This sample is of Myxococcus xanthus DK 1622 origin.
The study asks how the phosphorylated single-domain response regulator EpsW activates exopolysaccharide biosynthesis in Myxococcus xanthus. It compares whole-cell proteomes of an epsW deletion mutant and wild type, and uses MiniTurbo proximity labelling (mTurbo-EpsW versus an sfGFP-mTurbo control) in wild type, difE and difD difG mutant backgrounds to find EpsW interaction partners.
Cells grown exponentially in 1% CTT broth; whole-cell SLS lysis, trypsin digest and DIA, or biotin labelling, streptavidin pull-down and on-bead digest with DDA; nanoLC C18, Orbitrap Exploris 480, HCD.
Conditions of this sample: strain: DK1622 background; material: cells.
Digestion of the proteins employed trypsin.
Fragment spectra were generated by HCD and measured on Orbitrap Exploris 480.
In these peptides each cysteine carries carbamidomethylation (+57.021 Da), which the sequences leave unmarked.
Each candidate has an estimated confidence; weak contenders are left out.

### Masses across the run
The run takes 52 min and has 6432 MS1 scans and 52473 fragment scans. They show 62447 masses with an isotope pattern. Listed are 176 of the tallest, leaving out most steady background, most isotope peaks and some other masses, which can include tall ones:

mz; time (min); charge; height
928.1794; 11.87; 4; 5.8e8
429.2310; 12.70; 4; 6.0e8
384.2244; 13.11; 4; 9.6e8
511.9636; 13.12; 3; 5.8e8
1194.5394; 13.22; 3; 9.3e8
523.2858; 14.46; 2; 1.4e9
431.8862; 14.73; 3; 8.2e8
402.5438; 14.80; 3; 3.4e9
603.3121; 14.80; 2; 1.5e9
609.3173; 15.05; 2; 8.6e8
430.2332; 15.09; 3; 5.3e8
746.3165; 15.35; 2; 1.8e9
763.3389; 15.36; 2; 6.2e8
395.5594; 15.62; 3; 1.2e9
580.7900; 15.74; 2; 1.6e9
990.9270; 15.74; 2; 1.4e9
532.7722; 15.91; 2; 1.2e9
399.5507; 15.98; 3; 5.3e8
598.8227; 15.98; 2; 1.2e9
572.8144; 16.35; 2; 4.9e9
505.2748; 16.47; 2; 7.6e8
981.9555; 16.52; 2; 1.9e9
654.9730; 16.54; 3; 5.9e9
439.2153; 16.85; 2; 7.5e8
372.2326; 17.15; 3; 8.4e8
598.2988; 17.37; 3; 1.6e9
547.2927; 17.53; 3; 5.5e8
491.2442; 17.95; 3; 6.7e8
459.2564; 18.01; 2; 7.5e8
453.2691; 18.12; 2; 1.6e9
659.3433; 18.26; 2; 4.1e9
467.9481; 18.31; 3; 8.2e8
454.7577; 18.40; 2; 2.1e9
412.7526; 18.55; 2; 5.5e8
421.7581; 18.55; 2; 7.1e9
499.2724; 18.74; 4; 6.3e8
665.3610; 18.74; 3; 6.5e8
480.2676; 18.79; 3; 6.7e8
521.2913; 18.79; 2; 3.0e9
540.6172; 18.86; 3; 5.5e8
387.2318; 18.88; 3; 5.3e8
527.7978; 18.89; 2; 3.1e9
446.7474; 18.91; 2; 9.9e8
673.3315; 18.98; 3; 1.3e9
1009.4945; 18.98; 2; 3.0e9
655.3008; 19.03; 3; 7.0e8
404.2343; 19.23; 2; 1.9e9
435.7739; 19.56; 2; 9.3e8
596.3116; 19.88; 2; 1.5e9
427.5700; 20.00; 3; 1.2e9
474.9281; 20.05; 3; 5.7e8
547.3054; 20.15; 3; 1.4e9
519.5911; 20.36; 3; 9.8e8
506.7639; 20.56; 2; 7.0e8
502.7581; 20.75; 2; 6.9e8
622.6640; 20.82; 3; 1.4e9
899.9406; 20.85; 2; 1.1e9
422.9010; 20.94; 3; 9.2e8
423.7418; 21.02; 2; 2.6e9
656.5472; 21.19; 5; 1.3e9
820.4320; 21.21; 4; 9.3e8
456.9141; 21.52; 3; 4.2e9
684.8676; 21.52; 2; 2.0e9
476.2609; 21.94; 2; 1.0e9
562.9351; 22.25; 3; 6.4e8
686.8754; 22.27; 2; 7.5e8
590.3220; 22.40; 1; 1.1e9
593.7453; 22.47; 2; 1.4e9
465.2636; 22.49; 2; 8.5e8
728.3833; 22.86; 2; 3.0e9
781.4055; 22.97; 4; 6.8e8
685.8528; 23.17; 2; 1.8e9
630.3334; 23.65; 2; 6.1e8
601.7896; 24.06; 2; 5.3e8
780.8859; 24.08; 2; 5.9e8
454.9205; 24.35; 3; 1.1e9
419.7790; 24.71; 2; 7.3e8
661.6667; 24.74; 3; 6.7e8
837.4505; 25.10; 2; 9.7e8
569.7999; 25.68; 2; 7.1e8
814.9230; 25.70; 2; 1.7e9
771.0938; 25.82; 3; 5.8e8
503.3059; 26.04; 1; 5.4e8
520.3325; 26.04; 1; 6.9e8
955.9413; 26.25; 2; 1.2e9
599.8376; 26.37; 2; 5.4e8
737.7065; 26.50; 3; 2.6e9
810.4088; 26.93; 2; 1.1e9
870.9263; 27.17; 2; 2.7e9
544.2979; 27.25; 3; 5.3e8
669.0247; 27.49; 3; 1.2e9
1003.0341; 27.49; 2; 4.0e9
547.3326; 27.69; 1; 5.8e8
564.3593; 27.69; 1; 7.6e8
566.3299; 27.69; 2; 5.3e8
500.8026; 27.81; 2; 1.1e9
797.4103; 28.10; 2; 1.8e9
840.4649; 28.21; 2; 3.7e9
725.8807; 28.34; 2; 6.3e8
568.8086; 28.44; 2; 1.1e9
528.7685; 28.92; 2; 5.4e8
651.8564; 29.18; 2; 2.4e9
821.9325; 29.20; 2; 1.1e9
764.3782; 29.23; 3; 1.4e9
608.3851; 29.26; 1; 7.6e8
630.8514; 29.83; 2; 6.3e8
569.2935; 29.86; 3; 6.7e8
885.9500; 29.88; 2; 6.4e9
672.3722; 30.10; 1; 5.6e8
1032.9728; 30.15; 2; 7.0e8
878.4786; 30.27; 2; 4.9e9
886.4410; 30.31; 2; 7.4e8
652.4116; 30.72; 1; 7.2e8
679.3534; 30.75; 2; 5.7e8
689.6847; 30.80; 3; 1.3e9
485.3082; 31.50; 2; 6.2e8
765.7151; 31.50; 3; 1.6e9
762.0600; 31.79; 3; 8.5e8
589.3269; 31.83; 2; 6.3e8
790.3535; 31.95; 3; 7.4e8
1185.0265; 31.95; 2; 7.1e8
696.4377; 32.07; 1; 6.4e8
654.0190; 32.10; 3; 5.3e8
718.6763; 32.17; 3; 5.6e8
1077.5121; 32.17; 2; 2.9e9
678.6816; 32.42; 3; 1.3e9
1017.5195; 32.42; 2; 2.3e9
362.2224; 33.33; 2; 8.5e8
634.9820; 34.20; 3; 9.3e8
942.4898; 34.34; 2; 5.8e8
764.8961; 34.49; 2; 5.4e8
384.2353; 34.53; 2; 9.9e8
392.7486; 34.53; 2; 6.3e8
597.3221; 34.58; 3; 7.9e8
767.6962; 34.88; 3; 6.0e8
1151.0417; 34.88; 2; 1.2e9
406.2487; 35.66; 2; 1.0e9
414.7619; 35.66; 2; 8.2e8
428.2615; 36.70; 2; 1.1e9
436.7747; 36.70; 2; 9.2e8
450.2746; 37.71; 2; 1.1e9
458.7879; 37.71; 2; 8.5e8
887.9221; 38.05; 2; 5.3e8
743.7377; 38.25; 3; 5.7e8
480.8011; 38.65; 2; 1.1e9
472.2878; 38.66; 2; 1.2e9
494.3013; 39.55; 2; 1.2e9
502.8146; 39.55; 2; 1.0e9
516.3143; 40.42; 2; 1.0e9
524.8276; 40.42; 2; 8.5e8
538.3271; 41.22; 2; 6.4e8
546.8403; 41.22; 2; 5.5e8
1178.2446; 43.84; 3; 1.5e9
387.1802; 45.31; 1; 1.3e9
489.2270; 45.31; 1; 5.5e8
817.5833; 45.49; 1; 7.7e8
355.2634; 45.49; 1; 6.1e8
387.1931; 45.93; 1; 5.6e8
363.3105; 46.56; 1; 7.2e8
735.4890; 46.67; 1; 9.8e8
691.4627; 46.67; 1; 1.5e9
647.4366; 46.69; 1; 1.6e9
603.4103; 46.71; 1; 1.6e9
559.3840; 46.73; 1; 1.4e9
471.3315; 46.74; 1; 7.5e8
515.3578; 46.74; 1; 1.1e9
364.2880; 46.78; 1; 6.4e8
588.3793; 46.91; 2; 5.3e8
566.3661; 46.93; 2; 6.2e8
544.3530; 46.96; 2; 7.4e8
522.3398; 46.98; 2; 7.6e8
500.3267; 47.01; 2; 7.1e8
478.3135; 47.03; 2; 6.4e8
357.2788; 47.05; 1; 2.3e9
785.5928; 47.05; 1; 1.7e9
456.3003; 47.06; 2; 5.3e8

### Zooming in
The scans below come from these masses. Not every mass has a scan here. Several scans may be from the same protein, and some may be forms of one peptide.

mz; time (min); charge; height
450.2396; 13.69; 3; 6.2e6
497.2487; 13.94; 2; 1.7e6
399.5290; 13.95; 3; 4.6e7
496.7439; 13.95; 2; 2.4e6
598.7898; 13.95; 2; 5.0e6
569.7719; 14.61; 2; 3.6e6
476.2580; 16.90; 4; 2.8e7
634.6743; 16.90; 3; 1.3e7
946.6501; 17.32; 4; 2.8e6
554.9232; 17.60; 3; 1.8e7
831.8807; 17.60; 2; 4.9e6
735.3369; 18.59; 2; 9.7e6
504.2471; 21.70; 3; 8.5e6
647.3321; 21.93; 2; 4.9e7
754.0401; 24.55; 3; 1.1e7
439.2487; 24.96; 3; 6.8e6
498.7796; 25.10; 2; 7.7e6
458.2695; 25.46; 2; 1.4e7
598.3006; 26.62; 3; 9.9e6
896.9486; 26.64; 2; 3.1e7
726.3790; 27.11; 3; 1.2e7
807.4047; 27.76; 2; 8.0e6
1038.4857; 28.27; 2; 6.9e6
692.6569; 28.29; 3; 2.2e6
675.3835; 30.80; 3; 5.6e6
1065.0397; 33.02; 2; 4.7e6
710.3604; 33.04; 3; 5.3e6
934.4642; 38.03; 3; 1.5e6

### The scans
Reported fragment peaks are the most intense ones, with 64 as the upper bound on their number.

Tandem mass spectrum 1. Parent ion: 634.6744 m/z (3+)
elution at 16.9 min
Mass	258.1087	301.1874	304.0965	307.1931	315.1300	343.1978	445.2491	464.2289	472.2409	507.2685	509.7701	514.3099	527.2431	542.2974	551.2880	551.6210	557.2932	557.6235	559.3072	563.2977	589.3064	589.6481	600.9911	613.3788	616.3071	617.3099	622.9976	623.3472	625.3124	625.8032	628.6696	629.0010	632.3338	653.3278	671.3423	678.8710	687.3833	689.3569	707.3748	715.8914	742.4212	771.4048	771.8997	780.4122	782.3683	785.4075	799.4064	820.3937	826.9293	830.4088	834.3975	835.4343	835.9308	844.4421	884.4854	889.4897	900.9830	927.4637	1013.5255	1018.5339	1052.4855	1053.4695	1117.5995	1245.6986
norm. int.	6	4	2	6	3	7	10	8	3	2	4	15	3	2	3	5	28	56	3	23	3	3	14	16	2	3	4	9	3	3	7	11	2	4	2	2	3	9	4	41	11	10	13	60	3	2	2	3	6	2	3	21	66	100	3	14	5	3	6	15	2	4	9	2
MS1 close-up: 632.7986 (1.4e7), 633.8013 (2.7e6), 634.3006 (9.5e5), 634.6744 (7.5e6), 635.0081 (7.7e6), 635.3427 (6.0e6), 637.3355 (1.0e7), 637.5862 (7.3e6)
Leading candidate: TLQEGQKVEFEVGRGPK
How sure: 99%
Not ruled out: nothing close
From: Cold-shock protein CspC (cspC, Q1DEI3)
Assigned peaks: [(844.4421, "y15^2+"), (835.9308, "y15-NH3^2+"), (780.4122, "y14^2+"), (715.8914, "y13^2+"), (563.2977, "y15^3+"), (835.4343, "y15-H2O^2+"), (613.3788, "y6"), (514.3099, "y5"), (1018.5339, "y9"), (889.4897, "y8"), (600.9911, "y16^3+"), (771.8997, "y14-NH3^2+"), (742.4212, "y7"), (629.0010, "p-NH3^3+"), (445.2491, "y8^2+"), (771.4048, "y14-H2O^2+"), (623.3472, "y11^2+"), (1117.5995, "y10"), (628.6696, "p-H2O^3+"), (343.1978, "b3"), (258.1087, "QE internal"), (307.1931, "y6^2+"), (1013.5255, "b9"), (900.9830, "y16^2+"), (301.1874, "y3"), (509.7701, "y9^2+"), (707.3748, "y13-NH3^2+"), (687.3833, "y12^2+"), (315.1300, "QEG internal"), (472.2409, "b4"), (559.3072, "y10^2+"), (884.4854, "b8"), (678.8710, "y12-NH3^2+"), (1245.6986, "y11"), (507.2685, "b9^2+")]

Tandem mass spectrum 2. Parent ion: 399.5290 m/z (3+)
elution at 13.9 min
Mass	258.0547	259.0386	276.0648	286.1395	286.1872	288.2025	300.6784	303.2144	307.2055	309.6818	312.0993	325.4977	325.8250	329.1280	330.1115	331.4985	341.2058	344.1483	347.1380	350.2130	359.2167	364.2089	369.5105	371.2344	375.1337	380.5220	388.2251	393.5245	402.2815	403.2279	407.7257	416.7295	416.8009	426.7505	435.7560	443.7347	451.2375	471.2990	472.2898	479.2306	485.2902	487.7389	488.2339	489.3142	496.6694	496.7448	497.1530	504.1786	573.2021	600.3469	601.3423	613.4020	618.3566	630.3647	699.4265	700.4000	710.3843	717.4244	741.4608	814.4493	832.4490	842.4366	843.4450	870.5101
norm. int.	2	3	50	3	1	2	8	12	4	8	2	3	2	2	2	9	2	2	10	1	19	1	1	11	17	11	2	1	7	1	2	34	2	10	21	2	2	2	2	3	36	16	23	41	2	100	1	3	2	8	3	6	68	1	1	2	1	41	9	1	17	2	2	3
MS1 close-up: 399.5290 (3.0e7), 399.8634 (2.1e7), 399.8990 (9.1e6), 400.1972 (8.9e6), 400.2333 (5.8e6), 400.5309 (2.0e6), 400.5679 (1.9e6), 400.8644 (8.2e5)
Leading candidate: GFCDVESVKR
How sure: 99%
Not ruled out: nothing close
From: Sarcosine oxidase, beta subunit family protein (MXAN_3963, Q1D5D0)
Assigned peaks: [(496.7448, "y8^2+"), (618.3566, "y5"), (276.0648, "CD internal"), (489.3142, "y4"), (717.4244, "y6"), (416.7295, "y7^2+"), (488.2339, "y8-NH3^2+"), (359.2167, "y6^2+"), (375.1337, "CDV internal"), (832.4490, "y7"), (487.7389, "y8-H2O^2+"), (303.2144, "y2"), (380.5220, "y9^3+"), (331.4985, "y8^3+"), (600.3469, "y5-H2O"), (300.6784, "y5-H2O^2+"), (309.6818, "y5^2+"), (402.2815, "y3"), (504.1786, "CDVE internal"), (472.2898, "y4-NH3"), (700.4000, "y6-NH3"), (407.7257, "y7-H2O^2+"), (471.2990, "y4-H2O"), (286.1872, "y2-NH3"), (393.5245, "p-H2O^3+"), (350.2130, "y6-H2O^2+")]

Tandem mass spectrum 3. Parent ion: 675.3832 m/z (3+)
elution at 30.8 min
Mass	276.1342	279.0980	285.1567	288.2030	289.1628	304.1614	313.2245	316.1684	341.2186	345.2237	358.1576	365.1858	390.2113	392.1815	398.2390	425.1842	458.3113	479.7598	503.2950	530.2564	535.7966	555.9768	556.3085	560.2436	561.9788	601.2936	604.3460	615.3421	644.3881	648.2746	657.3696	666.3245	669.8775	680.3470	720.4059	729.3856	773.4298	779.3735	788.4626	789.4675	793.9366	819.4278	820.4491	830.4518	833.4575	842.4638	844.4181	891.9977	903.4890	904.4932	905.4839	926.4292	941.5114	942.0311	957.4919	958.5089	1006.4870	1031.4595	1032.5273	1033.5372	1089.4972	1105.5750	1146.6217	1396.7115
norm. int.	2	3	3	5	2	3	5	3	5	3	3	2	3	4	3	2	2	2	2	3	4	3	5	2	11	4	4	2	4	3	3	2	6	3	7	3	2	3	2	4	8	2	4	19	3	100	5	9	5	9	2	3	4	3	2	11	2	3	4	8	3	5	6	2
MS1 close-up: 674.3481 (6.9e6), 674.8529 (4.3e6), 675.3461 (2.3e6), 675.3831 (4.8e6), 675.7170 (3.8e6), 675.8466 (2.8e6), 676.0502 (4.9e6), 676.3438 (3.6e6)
Leading candidate: AAVVPFTPRPPLYPTELR
How sure: 90%
Not ruled out: nothing close
From: Sarcosine oxidase, beta subunit family protein (MXAN_3963, Q1D5D0)
Assigned peaks: [(842.4638, "y14^2+"), (891.9977, "y15^2+"), (793.9366, "y13^2+"), (720.4059, "y12^2+"), (669.8775, "y11^2+"), (313.2245, "a4"), (288.2030, "y2"), (341.2186, "b4"), (833.4575, "y14-H2O^2+"), (615.3421, "y5")]

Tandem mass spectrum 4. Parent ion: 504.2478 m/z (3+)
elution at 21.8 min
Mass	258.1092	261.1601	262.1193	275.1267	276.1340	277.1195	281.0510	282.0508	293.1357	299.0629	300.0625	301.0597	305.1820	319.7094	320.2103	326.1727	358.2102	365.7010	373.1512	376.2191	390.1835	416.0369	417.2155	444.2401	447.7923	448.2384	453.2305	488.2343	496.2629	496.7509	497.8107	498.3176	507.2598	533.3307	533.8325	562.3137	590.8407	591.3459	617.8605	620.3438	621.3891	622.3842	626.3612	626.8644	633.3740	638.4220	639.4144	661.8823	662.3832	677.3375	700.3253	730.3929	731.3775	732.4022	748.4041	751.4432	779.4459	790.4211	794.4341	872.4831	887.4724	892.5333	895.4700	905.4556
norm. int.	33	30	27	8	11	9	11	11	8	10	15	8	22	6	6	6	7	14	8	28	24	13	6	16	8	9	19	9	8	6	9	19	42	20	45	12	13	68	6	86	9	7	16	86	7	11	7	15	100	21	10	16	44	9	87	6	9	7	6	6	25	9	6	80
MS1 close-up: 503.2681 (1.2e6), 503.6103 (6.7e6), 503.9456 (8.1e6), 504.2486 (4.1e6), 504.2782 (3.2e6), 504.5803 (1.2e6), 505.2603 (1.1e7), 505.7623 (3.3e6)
Leading candidate: AYGSASSPIDGLVHH
How sure: 90%
Not ruled out: nothing close
From: Thiazole synthase (thiG, Q1D7A6)
Assigned peaks: [(887.4724, "y8"), (677.3375, "y6"), (444.2401, "y8^2+"), (562.3137, "y5"), (275.1267, "y2-H2O"), (293.1357, "y2"), (790.4211, "y7")]

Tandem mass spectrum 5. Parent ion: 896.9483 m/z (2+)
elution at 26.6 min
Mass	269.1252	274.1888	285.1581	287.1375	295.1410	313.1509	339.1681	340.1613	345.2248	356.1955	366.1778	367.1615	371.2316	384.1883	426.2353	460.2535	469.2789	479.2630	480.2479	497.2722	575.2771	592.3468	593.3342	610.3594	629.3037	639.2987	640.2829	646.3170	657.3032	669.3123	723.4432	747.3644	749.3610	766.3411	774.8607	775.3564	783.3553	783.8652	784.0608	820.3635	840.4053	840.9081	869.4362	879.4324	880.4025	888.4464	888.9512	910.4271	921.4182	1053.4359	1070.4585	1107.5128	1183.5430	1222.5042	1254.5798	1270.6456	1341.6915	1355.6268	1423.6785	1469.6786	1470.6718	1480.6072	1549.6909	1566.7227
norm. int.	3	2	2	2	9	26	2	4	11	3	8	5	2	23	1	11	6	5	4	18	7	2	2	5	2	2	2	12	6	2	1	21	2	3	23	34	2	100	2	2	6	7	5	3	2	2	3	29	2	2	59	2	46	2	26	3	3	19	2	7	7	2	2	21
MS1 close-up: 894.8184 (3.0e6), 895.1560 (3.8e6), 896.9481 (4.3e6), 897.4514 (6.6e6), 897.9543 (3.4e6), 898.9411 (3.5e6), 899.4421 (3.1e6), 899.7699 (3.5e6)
Leading candidate: LLPNTALCYTADDAVR
How sure: 99%
Not ruled out: nothing close
From: Thiazole synthase (thiG, Q1D7A6)
Assigned peaks: [(783.8652, "y14^2+"), (1070.4585, "y9"), (1183.5430, "y10"), (775.3564, "y14-NH3^2+"), (910.4271, "y8"), (313.1509, "PNT internal"), (1254.5798, "y11"), (384.1883, "PNTA internal"), (774.8607, "y14-H2O^2+"), (747.3644, "y7"), (1566.7227, "y14"), (1355.6268, "y12"), (497.2722, "PNTAL internal"), (646.3170, "y6"), (460.2535, "y4"), (345.2248, "y3"), (295.1410, "PNT-H2O internal"), (1470.6718, "y13 M+1"), (1469.6786, "y13"), (840.9081, "y15^2+ M+1"), (575.2771, "y5"), (840.4053, "y15^2+"), (657.3032, "PNTALC internal"), (610.3594, "b6"), (269.1252, "NTA-H2O internal"), (274.1888, "y2"), (592.3468, "b6-H2O"), (669.3123, "y12-H2O^2+"), (593.3342, "b6-NH3"), (1549.6909, "y14-NH3"), (1053.4359, "y9-NH3"), (287.1375, "NTA internal"), (723.4432, "b7"), (426.2353, "LPNT internal")]

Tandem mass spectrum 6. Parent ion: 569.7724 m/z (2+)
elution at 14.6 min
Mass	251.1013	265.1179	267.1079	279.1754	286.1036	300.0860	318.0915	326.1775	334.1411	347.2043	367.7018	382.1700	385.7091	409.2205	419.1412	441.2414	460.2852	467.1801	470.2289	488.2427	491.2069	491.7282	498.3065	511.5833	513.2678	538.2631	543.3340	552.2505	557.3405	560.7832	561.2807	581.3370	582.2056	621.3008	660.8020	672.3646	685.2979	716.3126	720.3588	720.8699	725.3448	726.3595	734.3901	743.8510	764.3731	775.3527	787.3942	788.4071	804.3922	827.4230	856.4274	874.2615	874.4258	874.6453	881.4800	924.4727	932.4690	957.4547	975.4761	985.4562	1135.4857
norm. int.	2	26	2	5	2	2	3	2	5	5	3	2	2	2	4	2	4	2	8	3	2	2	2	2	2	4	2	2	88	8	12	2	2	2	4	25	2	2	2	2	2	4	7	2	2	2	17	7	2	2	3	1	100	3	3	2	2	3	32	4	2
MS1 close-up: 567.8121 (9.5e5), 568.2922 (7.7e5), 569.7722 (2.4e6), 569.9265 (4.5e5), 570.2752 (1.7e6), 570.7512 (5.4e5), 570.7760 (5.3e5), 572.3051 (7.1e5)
Leading candidate: YTSDDPITAR
How sure: 99%
Not ruled out: nothing close
From: Thiazole synthase (thiG, Q1D7A6)
Assigned peaks: [(874.4258, "y8"), (557.3405, "y5"), (975.4761, "y9"), (265.1179, "b2"), (672.3646, "y6"), (787.3942, "y7"), (347.2043, "y3"), (279.1754, "y5^2+"), (334.1411, "b3-H2O"), (419.1412, "TSDD internal"), (460.2852, "y4"), (488.2427, "y9^2+"), (318.0915, "SDD internal"), (957.4547, "y9-H2O"), (856.4274, "y8-H2O"), (582.2056, "b5"), (467.1801, "b4")]

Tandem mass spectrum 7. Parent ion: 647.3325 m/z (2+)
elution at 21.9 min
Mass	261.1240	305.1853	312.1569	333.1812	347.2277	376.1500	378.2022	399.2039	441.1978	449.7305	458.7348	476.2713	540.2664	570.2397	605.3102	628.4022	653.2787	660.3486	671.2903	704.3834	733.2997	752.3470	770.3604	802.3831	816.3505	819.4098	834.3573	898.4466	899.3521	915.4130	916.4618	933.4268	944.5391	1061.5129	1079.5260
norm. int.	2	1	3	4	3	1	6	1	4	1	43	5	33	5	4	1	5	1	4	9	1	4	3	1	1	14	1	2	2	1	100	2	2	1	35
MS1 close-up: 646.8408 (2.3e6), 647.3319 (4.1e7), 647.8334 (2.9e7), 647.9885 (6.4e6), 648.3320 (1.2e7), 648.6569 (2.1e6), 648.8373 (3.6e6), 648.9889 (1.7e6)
Leading candidate: TLYPDVEETVK
How sure: 99%
Not ruled out: nothing close
From: Thiazole synthase (thiG, Q1D7A6)
Assigned peaks: [(916.4618, "y8"), (458.7348, "y8^2+"), (1079.5260, "y9"), (540.2664, "y9^2+"), (819.4098, "y7"), (704.3834, "y6"), (378.2022, "b3"), (476.2713, "y4"), (570.2397, "PDVEE internal"), (605.3102, "y5"), (671.2903, "PDVEET internal"), (441.1978, "PDVE internal"), (312.1569, "PDV internal"), (347.2277, "y3"), (261.1240, "YP internal"), (898.4466, "y8-H2O"), (376.1500, "YPD internal"), (1061.5129, "y9-H2O"), (449.7305, "y8-H2O^2+"), (802.3831, "y7-NH3")]

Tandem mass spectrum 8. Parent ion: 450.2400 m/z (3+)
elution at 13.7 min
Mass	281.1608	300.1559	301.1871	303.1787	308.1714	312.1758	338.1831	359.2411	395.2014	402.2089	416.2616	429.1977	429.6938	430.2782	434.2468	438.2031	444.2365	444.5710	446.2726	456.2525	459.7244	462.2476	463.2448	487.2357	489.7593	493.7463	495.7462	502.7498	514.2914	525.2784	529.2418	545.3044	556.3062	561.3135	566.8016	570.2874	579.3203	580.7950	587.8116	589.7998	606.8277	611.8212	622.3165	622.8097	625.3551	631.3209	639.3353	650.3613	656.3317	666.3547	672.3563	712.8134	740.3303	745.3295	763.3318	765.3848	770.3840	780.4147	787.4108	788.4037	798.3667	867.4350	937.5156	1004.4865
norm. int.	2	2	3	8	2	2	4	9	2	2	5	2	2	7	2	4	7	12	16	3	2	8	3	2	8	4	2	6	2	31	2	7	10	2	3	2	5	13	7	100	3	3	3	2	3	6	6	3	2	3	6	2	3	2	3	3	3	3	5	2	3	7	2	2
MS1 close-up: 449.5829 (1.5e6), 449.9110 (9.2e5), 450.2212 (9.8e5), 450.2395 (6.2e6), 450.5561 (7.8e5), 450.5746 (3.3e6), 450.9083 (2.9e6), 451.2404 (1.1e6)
Leading candidate: AVEAGRDAYLAGR
How sure: 90%
Not ruled out: nothing close
From: Thiazole synthase (thiG, Q1D7A6)
Assigned peaks: [(589.7998, "y11^2+"), (525.2784, "y10^2+"), (580.7950, "y11-H2O^2+"), (303.1787, "y3"), (489.7593, "y9^2+"), (444.2365, "p-H2O^3+"), (639.3353, "y12^2+"), (416.2616, "y4"), (579.3203, "y5"), (770.3840, "b8"), (765.3848, "y7"), (650.3613, "y6"), (300.1559, "b3")]

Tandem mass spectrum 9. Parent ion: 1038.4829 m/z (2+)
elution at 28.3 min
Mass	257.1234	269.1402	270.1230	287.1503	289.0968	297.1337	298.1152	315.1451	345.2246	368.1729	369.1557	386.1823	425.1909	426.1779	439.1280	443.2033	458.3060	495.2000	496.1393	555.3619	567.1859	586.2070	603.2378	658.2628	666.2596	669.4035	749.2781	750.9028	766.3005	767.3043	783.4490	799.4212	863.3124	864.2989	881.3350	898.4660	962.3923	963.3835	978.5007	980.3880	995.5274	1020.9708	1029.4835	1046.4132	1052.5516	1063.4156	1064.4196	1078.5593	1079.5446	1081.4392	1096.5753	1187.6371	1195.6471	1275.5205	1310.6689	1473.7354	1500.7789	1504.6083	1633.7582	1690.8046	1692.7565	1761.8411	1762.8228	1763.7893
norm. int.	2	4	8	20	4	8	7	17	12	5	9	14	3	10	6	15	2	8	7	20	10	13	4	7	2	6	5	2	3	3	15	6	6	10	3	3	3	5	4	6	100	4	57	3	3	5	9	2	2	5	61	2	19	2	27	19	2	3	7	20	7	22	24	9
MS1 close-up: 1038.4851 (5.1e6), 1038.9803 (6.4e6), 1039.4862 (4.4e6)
Leading candidate: QWAGCYDVTPDNNPILGR
How sure: 99%
Not ruled out: nothing close
From: Sarcosine oxidase, beta subunit family protein (MXAN_3963, Q1D5D0)
Assigned peaks: [(995.5274, "y9"), (1096.5753, "y10"), (1029.4835, "p-H2O^2+"), (1310.6689, "y12"), (1761.8411, "y16"), (1690.8046, "y15"), (555.3619, "y5"), (287.1503, "a2"), (1473.7354, "y13"), (1195.6471, "y11"), (315.1451, "b2"), (443.2033, "b4"), (783.4490, "y7"), (386.1823, "b3"), (586.2070, "b5-NH3"), (345.2246, "y3"), (864.2989, "b7-NH3"), (426.1779, "b4-NH3"), (369.1557, "b3-NH3"), (1064.4196, "b9-NH3"), (297.1337, "b2-H2O"), (1633.7582, "y14"), (298.1152, "b2-NH3"), (669.4035, "y6"), (980.3880, "b8"), (439.1280, "CYD internal"), (863.3124, "b7-H2O"), (749.2781, "b6-NH3"), (368.1729, "b3-H2O"), (1081.4392, "b9"), (289.0968, "AGC internal"), (603.2378, "b5"), (978.5007, "y9-NH3"), (962.3923, "b8-H2O"), (881.3350, "b7"), (425.1909, "b4-H2O"), (766.3005, "b6"), (898.4660, "y8"), (1079.5446, "y10-NH3"), (1275.5205, "b11-H2O"), (458.3060, "y4"), (1078.5593, "y10-H2O")]

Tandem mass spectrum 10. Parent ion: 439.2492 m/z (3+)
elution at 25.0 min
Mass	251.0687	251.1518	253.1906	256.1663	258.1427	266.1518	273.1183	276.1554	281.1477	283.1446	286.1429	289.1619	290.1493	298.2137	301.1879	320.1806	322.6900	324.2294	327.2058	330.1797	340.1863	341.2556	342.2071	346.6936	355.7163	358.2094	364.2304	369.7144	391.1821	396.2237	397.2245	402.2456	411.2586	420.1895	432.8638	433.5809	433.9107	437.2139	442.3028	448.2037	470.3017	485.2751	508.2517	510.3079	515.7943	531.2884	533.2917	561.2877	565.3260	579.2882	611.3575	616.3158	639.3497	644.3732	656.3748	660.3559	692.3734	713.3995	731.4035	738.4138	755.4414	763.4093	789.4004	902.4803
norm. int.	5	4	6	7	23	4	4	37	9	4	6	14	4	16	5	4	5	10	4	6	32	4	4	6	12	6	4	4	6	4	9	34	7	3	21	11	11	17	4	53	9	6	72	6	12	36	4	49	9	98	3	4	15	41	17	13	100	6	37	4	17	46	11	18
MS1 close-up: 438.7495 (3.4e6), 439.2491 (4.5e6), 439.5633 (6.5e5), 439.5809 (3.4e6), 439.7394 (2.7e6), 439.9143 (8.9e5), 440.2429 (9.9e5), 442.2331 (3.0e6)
Leading candidate: WVKLEVLGDEK
How sure: 90%
Not ruled out: nothing close
From: Thiazole synthase (thiG, Q1D7A6)
Assigned peaks: [(448.2037, "y4"), (561.2877, "y5"), (276.1554, "y2"), (258.1427, "y2-H2O"), (902.4803, "y8"), (755.4414, "b6"), (656.3748, "b5"), (639.3497, "b5-NH3"), (660.3559, "y6"), (515.7943, "y9^2+"), (789.4004, "y7"), (397.2245, "b3-NH3"), (281.1477, "y5^2+"), (565.3260, "y10^2+"), (510.3079, "b4-NH3"), (391.1821, "y3"), (341.2556, "VKL internal"), (369.7144, "b6-NH3^2+"), (320.1806, "b5-NH3^2+"), (738.4138, "b6-NH3")]
Further peaks fit a co-eluting peptide: LALEGAFR (2+, m/z 438.75): b3 298.2137, y5 579.2882, y6 692.3734, y7 763.4093

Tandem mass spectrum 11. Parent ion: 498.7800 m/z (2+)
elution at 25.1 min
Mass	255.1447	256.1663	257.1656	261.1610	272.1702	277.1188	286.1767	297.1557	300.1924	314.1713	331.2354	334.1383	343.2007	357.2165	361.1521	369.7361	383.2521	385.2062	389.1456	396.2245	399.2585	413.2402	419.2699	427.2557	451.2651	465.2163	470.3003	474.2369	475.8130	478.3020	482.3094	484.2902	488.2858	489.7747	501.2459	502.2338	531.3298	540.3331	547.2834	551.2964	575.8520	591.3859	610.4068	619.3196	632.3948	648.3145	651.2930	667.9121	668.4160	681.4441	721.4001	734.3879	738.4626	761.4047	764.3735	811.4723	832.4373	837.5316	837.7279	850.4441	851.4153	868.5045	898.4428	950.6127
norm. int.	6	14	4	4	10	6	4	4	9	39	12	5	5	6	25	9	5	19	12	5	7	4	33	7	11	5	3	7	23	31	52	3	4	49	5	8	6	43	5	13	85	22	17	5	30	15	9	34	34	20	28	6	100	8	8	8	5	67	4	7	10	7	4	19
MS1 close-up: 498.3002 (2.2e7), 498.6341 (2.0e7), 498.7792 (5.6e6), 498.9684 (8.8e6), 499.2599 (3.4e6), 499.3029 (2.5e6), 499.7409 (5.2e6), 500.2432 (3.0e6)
Leading candidate: QGGYIFLAK
How sure: 99%
Not ruled out: nothing close
From: Sarcosine oxidase, beta subunit family protein (MXAN_3963, Q1D5D0)
Assigned peaks: [(489.7747, "p-H2O^2+"), (478.3020, "y4"), (591.3859, "y5"), (648.3145, "b6-H2O"), (389.1456, "b4-NH3"), (331.2354, "y3"), (811.4723, "y7"), (502.2338, "b5-NH3"), (761.4047, "b7-H2O"), (850.4441, "b8"), (501.2459, "b5-H2O"), (832.4373, "b8-H2O")]

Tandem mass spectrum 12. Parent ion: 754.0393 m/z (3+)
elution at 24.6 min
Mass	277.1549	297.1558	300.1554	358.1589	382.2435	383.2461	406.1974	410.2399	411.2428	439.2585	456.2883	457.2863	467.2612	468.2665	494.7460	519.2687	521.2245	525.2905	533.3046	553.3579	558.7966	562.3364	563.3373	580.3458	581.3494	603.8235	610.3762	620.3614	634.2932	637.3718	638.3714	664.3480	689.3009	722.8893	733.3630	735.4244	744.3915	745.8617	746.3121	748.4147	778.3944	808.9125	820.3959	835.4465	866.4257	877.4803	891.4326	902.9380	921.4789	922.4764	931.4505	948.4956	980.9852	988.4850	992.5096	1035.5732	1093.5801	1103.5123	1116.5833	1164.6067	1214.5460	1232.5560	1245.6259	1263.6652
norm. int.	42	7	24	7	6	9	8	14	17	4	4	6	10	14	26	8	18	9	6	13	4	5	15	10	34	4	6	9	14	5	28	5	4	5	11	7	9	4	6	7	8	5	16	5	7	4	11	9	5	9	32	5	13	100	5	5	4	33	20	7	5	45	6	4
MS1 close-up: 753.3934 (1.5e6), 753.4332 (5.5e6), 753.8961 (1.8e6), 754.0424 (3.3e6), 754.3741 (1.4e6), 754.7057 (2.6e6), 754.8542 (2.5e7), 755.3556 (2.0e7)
Leading candidate: GEIVGGMGDAKEPAGLNMGSTLR
How sure: 99%
Not ruled out: nothing close
From: Sarcosine oxidase, beta subunit family protein (MXAN_3963, Q1D5D0)
Assigned peaks: [(931.4505, "y19^2+"), (300.1554, "b3"), (1116.5833, "y11"), (980.9852, "y20^2+"), (733.3630, "b16-NH3^2+"), (902.9380, "y18^2+"), (778.3944, "y7"), (1245.6259, "y12"), (533.3046, "y5"), (722.8893, "y14^2+"), (664.3480, "y6"), (808.9125, "y16^2+"), (948.4956, "y9"), (558.7966, "y11^2+")]
Further peaks fit a co-eluting peptide: YLEDPASVDASWR (2+, m/z 754.85): b2 277.1549, b3 406.1974, y4 519.2687, b4 521.2245, y5 634.2932, y7 820.3959, y8 891.4326, y9 988.4850, y10 1103.5123, y11 1232.5560

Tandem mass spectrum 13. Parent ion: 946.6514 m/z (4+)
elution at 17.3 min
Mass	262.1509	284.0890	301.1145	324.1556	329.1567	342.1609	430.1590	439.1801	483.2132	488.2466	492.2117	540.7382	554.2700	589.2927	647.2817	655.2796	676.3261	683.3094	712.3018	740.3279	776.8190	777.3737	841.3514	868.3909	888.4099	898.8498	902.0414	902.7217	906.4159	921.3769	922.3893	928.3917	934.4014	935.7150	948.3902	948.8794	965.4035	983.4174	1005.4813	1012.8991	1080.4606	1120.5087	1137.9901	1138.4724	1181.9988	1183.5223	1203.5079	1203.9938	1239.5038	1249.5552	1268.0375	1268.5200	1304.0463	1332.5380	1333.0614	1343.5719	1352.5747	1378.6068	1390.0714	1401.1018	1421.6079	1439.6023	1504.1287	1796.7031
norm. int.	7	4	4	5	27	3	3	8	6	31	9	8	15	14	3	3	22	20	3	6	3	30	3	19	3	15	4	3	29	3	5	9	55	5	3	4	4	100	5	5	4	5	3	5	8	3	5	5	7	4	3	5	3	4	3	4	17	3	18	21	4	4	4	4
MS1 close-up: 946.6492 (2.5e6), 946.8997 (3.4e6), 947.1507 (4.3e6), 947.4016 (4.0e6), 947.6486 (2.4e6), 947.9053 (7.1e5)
Leading candidate: RGDPGAEGQDPPEDGGSEESHGLMEEDVETSTPESR
How sure: 99%
Not ruled out: nothing close
From: Transcriptional regulator, Mar family (MXAN_2966, Q1D848)
Assigned peaks: [(983.4174, "b10"), (934.4014, "y26^3+"), (488.2466, "y4"), (777.3737, "y7"), (906.4159, "y8"), (329.1567, "b3"), (676.3261, "y6"), (1401.1018, "y26^2+"), (683.3094, "b7"), (868.3909, "b9"), (1390.0714, "b27^2+"), (1352.5747, "y25^2+"), (554.2700, "b6"), (589.2927, "y5"), (492.2117, "b10^2+"), (439.1801, "DPPE internal"), (540.7382, "b11^2+"), (1181.9988, "y22^2+"), (262.1509, "y2"), (1239.5038, "y23^2+"), (740.3279, "b8"), (483.2132, "b10-H2O^2+"), (1120.5087, "y10"), (1005.4813, "y9"), (1203.5079, "b24^2+"), (324.1556, "PPE internal"), (965.4035, "b10-H2O"), (301.1145, "GQD internal"), (1439.6023, "b28^2+"), (1080.4606, "b11"), (1343.5719, "y25-H2O^2+"), (902.0414, "y25^3+"), (1504.1287, "b29^2+"), (1332.5380, "b26^2+"), (1249.5552, "y11"), (1421.6079, "b14"), (1796.7031, "b35-NH3^2+"), (1268.0375, "b25^2+"), (1378.6068, "y12"), (1137.9901, "b23^2+"), (1304.0463, "y24^2+"), (430.1590, "EGQD internal"), (888.4099, "y8-H2O"), (342.1609, "b7^2+")]

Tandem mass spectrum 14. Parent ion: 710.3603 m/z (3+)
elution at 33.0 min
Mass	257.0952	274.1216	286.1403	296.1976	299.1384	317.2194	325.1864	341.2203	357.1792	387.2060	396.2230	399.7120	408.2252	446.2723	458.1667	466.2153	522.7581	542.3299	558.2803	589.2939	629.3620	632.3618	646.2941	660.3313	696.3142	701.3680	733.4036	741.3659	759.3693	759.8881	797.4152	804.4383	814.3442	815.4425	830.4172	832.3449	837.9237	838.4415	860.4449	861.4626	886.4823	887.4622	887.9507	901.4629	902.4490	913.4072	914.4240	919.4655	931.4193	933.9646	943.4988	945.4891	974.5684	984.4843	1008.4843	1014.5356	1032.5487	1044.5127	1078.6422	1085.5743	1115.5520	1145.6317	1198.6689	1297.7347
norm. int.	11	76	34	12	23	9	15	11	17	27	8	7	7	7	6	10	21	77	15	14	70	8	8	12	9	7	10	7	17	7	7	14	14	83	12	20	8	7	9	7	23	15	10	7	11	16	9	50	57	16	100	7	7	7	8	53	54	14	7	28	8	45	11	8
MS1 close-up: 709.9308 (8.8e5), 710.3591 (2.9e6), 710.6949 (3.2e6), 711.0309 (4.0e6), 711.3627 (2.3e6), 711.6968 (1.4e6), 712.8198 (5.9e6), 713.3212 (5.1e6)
Leading candidate: GDIACDTVVLAAGAWSPQVAK
How sure: 99%
Not ruled out: nothing close
From: Sarcosine oxidase, beta subunit family protein (MXAN_3963, Q1D5D0)
Assigned peaks: [(943.4988, "y9"), (815.4425, "y7"), (542.3299, "y5"), (629.3620, "y6"), (931.4193, "b9"), (1014.5356, "y10"), (286.1403, "b3"), (1085.5743, "y11"), (886.4823, "y8"), (832.3449, "b8"), (357.1792, "b4"), (913.4072, "b9-H2O"), (325.1864, "PQV internal"), (1044.5127, "b10"), (814.3442, "b8-H2O"), (1198.6689, "y12"), (317.2194, "y3"), (1297.7347, "y13"), (1115.5520, "b11"), (396.2230, "PQVA internal"), (399.7120, "y7-NH3^2+"), (408.2252, "y7^2+")]
Further peaks fit a co-eluting peptide: ICIIDATWTGLR (2+, m/z 709.88): b2 274.1216, b3 387.2060, y4 446.2723, y6 733.4036, y7 804.4383, y8 919.4655, y9 1032.5487, y10 1145.6317

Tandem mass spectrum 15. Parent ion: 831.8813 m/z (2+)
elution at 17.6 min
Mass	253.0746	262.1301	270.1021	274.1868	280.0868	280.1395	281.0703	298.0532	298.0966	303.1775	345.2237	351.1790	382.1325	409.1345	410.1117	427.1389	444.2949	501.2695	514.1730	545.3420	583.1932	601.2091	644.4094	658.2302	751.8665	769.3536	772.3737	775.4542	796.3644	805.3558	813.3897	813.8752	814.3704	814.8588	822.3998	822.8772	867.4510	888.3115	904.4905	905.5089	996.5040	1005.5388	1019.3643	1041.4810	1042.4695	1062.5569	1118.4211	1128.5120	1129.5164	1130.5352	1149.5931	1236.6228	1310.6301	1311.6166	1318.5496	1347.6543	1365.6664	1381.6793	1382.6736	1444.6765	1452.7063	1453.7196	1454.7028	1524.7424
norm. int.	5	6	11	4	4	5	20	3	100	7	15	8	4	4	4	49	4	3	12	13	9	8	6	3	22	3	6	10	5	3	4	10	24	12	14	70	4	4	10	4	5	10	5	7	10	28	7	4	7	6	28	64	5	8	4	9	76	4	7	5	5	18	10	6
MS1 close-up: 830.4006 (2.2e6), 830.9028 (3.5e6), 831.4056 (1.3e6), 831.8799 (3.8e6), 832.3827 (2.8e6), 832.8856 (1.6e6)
Leading candidate: CHESSGTEMVTVAVR
How sure: 99%
Not ruled out: nothing close
From: Thiazole synthase (thiG, Q1D7A6)
Assigned peaks: [(298.0966, "b2"), (1365.6664, "y13"), (822.8772, "p-H2O^2+"), (1236.6228, "y12"), (427.1389, "b3"), (1062.5569, "y10"), (1149.5931, "y11"), (751.8665, "y14^2+"), (345.2237, "y3"), (545.3420, "y5"), (514.1730, "b4"), (270.1021, "a2"), (904.4905, "y8"), (775.4542, "y7"), (1005.5388, "y9"), (583.1932, "b5-H2O"), (1347.6543, "y13-H2O"), (601.2091, "b5"), (1118.4211, "b10"), (644.4094, "y6"), (1019.3643, "b9"), (274.1868, "y2"), (1318.5496, "b12"), (888.3115, "b8"), (444.2949, "y4"), (280.0868, "b2-H2O"), (658.2302, "b6")]

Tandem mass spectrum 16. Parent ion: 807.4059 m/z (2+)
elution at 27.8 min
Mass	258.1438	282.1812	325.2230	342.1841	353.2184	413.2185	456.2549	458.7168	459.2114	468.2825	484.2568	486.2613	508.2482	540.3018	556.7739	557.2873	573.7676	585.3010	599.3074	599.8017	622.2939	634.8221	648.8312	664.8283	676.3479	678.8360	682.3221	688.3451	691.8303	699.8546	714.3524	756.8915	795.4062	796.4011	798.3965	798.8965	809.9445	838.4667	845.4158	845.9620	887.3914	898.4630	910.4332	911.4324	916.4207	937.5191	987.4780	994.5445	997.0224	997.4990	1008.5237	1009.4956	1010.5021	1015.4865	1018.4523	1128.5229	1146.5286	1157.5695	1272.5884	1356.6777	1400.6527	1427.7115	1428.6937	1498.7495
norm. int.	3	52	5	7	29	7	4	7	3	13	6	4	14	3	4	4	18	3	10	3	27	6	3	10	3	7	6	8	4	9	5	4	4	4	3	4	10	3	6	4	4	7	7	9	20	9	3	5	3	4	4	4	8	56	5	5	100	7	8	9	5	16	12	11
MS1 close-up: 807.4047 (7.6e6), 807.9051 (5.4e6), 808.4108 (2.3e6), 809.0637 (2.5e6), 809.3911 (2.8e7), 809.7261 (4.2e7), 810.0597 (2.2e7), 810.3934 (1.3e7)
Leading candidate: KLEDAGCAAVMPLAAP
How sure: 99%
Not ruled out: nothing close
From: Thiazole synthase (thiG, Q1D7A6)
Assigned peaks: [(1146.5286, "b11"), (1015.4865, "b10"), (282.1812, "PLA internal"), (353.2184, "b3-H2O"), (622.2939, "b12^2+"), (916.4207, "b9"), (573.7676, "b11^2+"), (1427.7115, "b14"), (508.2482, "b10^2+"), (468.2825, "y5"), (1498.7495, "b15"), (1356.6777, "b13"), (678.8360, "b13^2+"), (342.1841, "MPL internal"), (458.7168, "b9^2+"), (1128.5229, "b11-H2O"), (714.3524, "b14^2+"), (557.2873, "b5"), (798.8965, "p-NH3^2+"), (486.2613, "b4"), (258.1438, "y3"), (798.3965, "p-H2O^2+")]

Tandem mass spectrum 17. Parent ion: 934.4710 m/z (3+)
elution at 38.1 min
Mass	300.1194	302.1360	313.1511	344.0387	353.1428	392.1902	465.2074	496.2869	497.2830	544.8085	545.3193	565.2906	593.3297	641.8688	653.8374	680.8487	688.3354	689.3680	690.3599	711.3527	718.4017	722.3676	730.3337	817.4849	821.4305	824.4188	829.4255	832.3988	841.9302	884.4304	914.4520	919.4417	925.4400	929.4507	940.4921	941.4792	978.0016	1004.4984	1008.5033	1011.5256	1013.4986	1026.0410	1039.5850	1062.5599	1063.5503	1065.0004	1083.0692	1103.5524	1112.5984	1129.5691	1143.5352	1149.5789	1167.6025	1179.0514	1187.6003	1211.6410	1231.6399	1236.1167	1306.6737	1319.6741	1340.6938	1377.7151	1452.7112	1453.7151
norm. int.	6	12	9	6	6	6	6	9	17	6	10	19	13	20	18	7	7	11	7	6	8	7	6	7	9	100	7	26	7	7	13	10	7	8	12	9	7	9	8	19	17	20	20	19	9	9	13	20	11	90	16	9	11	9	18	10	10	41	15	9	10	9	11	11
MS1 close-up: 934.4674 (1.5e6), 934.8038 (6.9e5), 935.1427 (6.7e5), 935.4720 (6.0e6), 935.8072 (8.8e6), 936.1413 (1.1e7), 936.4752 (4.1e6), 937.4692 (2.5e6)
Leading candidate: no confident match

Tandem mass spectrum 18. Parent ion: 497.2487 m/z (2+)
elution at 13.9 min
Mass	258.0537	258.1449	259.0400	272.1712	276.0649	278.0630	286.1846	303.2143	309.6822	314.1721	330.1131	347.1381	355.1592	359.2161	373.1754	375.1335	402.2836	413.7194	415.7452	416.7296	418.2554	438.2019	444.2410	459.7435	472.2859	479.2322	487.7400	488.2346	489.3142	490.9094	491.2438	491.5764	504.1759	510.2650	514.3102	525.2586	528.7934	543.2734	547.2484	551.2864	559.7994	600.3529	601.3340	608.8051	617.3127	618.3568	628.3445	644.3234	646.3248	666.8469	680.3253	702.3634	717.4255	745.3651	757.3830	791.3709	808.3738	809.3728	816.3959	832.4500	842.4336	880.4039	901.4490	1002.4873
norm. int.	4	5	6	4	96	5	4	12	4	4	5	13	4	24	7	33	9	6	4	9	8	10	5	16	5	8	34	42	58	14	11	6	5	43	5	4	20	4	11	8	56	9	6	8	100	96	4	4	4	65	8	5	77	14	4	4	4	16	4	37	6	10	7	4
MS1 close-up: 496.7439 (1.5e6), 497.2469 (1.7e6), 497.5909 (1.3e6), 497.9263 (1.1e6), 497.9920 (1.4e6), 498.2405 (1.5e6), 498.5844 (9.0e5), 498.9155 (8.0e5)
Leading candidate: LAEELGM(+15.99)SK
How sure: 90%
Not ruled out: nothing close
From: Thiazole synthase (thiG, Q1D7A6)
Assigned peaks: [(809.3728, "y7"), (880.4039, "y8"), (438.2019, "y4"), (551.2864, "y5"), (680.3253, "y6"), (314.1721, "b3"), (791.3709, "y7-H2O")]

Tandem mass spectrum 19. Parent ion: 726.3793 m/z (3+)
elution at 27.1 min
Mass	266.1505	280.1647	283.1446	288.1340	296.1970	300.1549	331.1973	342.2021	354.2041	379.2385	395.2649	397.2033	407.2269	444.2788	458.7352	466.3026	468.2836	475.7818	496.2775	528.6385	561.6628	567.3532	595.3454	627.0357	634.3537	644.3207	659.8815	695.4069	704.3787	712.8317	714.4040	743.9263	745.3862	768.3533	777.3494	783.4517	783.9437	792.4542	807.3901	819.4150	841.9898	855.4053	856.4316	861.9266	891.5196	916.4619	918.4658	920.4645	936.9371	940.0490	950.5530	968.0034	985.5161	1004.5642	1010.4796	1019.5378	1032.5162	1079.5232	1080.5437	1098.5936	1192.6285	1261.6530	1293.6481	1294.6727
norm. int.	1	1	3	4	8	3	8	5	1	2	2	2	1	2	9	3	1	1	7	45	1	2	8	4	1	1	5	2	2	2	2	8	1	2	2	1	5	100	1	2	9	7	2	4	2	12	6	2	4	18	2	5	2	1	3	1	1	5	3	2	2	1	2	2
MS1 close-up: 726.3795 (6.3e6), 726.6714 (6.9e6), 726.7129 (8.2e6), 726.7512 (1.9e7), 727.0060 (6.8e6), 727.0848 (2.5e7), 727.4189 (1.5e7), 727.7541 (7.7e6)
Relative to scan 7, the neutral mass is about 883.47 Da heavier. The peaks in common include scan 7's y6, y7, y8, y8^2+ and y9. Shifted by that mass: that scan's b3 to 1261.6530 (b11 here).
Leading candidate: LEVLGDEKTLYPDVEETVK
How sure: 99%
Not ruled out: nothing close
From: Thiazole synthase (thiG, Q1D7A6)
Assigned peaks: [(916.4619, "y8"), (458.7352, "y8^2+"), (918.4658, "y16^2+"), (342.2021, "b3"), (968.0034, "y17^2+"), (1079.5232, "y9"), (861.9266, "y15^2+"), (1293.6481, "y11"), (819.4150, "y7"), (704.3787, "y6"), (1098.5936, "b10"), (985.5161, "b9"), (1192.6285, "y10"), (1032.5162, "y18^2+"), (1261.6530, "b11")]
Further peaks fit a co-eluting peptide: VAEPVVPPAPSAIPPGLRPSAR (3+, m/z 726.75): b3 300.1549, b5 496.2775, b6 595.3454, y9 950.5530

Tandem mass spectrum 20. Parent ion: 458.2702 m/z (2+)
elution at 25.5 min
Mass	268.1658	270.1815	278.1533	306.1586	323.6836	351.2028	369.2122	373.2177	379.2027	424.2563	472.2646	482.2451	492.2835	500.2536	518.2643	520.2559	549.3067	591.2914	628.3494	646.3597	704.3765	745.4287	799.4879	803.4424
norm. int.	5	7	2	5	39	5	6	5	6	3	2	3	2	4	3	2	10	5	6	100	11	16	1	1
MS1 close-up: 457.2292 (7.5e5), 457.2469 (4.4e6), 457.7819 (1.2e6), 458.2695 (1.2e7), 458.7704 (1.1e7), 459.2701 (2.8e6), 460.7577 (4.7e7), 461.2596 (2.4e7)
Leading candidate: GIVPGLTMK
How sure: 99%
Not ruled out: nothing close
From: Sarcosine oxidase, beta subunit family protein (MXAN_3963, Q1D5D0)
Assigned peaks: [(646.3597, "y6"), (323.6836, "y6^2+"), (745.4287, "y7"), (549.3067, "y5"), (270.1815, "b3"), (379.2027, "y3"), (369.2122, "PGLT internal"), (628.3494, "y6-H2O"), (373.2177, "y7^2+"), (268.1658, "PGL internal"), (500.2536, "PGLTM internal"), (424.2563, "b5"), (278.1533, "y2"), (492.2835, "y4")]
Further peaks fit a co-eluting peptide: LVIAVDMR (2+, m/z 458.77): y2 306.1586, y4 520.2559, y5 591.2914, y6 704.3765, y7 803.4424

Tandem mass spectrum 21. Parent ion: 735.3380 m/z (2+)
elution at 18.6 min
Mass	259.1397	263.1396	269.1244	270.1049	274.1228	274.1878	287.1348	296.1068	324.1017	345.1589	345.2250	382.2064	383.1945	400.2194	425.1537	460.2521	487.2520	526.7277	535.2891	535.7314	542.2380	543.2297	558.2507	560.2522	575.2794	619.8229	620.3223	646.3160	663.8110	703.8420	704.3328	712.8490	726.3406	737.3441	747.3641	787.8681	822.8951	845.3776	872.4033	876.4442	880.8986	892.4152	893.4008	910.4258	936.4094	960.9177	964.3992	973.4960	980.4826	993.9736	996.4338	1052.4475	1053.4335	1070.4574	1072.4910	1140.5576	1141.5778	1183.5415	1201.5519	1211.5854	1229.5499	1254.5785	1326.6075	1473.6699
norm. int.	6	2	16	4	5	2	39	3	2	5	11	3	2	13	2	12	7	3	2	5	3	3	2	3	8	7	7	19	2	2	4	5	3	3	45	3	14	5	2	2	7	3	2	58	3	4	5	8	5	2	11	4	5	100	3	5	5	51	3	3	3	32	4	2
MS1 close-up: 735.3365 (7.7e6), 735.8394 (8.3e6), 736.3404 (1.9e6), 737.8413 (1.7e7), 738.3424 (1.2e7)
Relative to scan 5, the neutral mass is about 323.22 Da lighter. Shared peaks include that scan's y4, y5, y6, y7, y8, y9, y10 and y11. Shifted by that mass: that scan's b6 to 287.1348 (b3 here), b7 to 400.2194 (b4 here).
Leading candidate: NTALCYTADDAVR
How sure: 99%
Not ruled out: nothing close
From: Thiazole synthase (thiG, Q1D7A6)
Assigned peaks: [(1070.4574, "y9"), (910.4258, "y8"), (1183.5415, "y10"), (747.3641, "y7"), (287.1348, "b3"), (1254.5785, "y11"), (646.3160, "y6"), (269.1244, "b3-H2O"), (400.2194, "b4"), (460.2521, "y4"), (345.2250, "y3"), (575.2794, "y5"), (259.1397, "a3"), (1053.4335, "y9-NH3"), (535.7314, "y9^2+"), (274.1228, "LC internal"), (345.1589, "ALC internal"), (1052.4475, "y9-H2O"), (382.2064, "b4-H2O"), (726.3406, "p-H2O^2+"), (526.7277, "y9-H2O^2+"), (296.1068, "CY-CO internal"), (892.4152, "y8-H2O"), (542.2380, "b5-H2O"), (560.2522, "b5"), (324.1017, "CY internal"), (383.1945, "b4-NH3"), (893.4008, "y8-NH3"), (274.1878, "y2"), (558.2507, "y5-NH3")]

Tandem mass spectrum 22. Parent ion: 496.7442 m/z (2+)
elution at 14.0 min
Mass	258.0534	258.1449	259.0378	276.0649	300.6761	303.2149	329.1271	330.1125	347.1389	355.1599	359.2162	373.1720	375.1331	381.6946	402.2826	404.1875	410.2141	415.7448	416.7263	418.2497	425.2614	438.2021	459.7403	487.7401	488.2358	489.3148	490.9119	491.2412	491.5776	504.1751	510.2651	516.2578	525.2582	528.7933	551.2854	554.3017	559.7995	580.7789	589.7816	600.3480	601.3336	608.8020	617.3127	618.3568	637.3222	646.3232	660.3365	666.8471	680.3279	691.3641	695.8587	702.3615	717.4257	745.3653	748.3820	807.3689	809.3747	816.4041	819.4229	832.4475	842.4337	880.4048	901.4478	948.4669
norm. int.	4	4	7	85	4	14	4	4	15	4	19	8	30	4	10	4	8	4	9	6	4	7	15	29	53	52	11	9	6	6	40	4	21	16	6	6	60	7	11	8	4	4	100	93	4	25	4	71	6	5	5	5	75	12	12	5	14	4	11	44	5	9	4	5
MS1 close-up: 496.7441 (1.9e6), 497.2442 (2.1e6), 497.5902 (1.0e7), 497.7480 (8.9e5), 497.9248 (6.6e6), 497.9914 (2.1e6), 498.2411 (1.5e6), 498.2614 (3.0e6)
Compared with scan 2, the neutral mass is about 204.09 Da lighter. The two peak together, so the shorter may have broken off the longer in the ion source. Recurring here: scan 2's y2, y3, y4, y5, y6, y6^2+, y7 and y7^2+.
Leading candidate: CDVESVKR
How sure: 99%
Not ruled out: nothing close
From: Sarcosine oxidase, beta subunit family protein (MXAN_3963, Q1D5D0)
Assigned peaks: [(618.3568, "y5"), (276.0649, "b2"), (717.4257, "y6"), (488.2358, "p-NH3^2+"), (489.3148, "y4"), (832.4475, "y7"), (375.1331, "b3"), (487.7401, "p-H2O^2+"), (359.2162, "y6^2+"), (347.1389, "a3"), (303.2149, "y2"), (402.2826, "y3"), (416.7263, "y7^2+"), (600.3480, "y5-H2O"), (504.1751, "b4"), (258.0534, "b2-H2O"), (601.3336, "y5-NH3"), (300.6761, "y5-H2O^2+")]

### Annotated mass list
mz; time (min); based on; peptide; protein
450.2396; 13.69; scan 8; AVEAGRDAYLAGR; thiG
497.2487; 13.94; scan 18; LAEELGM(+15.99)SK; thiG
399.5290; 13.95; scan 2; GFCDVESVKR; Sarcosine oxidase, beta subunit family protein (Q1D5D0)
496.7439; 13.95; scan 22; CDVESVKR; Sarcosine oxidase, beta subunit family protein (Q1D5D0)
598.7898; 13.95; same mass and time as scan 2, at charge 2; GFCDVESVKR; Sarcosine oxidase, beta subunit family protein (Q1D5D0)
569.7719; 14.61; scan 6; YTSDDPITAR; thiG
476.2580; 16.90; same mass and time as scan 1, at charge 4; TLQEGQKVEFEVGRGPK; cspC
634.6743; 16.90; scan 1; TLQEGQKVEFEVGRGPK; cspC
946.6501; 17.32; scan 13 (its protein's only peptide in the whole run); RGDPGAEGQDPPEDGGSEESHGLMEEDVETSTPESR; Transcriptional regulator, Mar family (Q1D848) (rests on one peptide)
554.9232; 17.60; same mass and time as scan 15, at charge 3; CHESSGTEMVTVAVR; thiG
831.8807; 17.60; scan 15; CHESSGTEMVTVAVR; thiG
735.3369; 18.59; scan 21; NTALCYTADDAVR; thiG
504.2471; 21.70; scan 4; AYGSASSPIDGLVHH; thiG
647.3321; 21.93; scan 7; TLYPDVEETVK; thiG
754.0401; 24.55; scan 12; GEIVGGMGDAKEPAGLNMGSTLR; Sarcosine oxidase, beta subunit family protein (Q1D5D0)
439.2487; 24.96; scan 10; WVKLEVLGDEK; thiG
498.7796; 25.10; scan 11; QGGYIFLAK; Sarcosine oxidase, beta subunit family protein (Q1D5D0)
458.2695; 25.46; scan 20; GIVPGLTMK; Sarcosine oxidase, beta subunit family protein (Q1D5D0)
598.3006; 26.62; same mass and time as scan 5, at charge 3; LLPNTALCYTADDAVR; thiG
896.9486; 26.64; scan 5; LLPNTALCYTADDAVR; thiG
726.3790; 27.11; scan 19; LEVLGDEKTLYPDVEETVK; thiG
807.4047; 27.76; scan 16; KLEDAGCAAVMPLAAP; thiG
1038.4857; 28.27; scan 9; QWAGCYDVTPDNNPILGR; Sarcosine oxidase, beta subunit family protein (Q1D5D0)
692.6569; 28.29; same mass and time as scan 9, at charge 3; QWAGCYDVTPDNNPILGR; Sarcosine oxidase, beta subunit family protein (Q1D5D0)
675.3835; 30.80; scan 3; AAVVPFTPRPPLYPTELR; Sarcosine oxidase, beta subunit family protein (Q1D5D0)
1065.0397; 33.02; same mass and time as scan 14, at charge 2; GDIACDTVVLAAGAWSPQVAK; Sarcosine oxidase, beta subunit family protein (Q1D5D0)
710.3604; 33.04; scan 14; GDIACDTVVLAAGAWSPQVAK; Sarcosine oxidase, beta subunit family protein (Q1D5D0)
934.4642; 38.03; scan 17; unknown; -

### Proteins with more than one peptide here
- Scans 2, 3, 9, 11, 12, 14, 20 and 22: 8 peptides of Sarcosine oxidase, beta subunit family protein (MXAN_3963, Q1D5D0). These scans cover residues 24-33, 64-81, 200-208, 240-248, 306-326, 370-392 and 416-433 of its 505 residues.
- Scans 4, 5, 6, 7, 8, 10, 15, 16, 18, 19 and 21: 11 peptides of Thiazole synthase (thiG, Q1D7A6). These scans cover residues 35-49, 72-87, 91-121, 136-161, 230-242 and 247-261 of its 261 residues.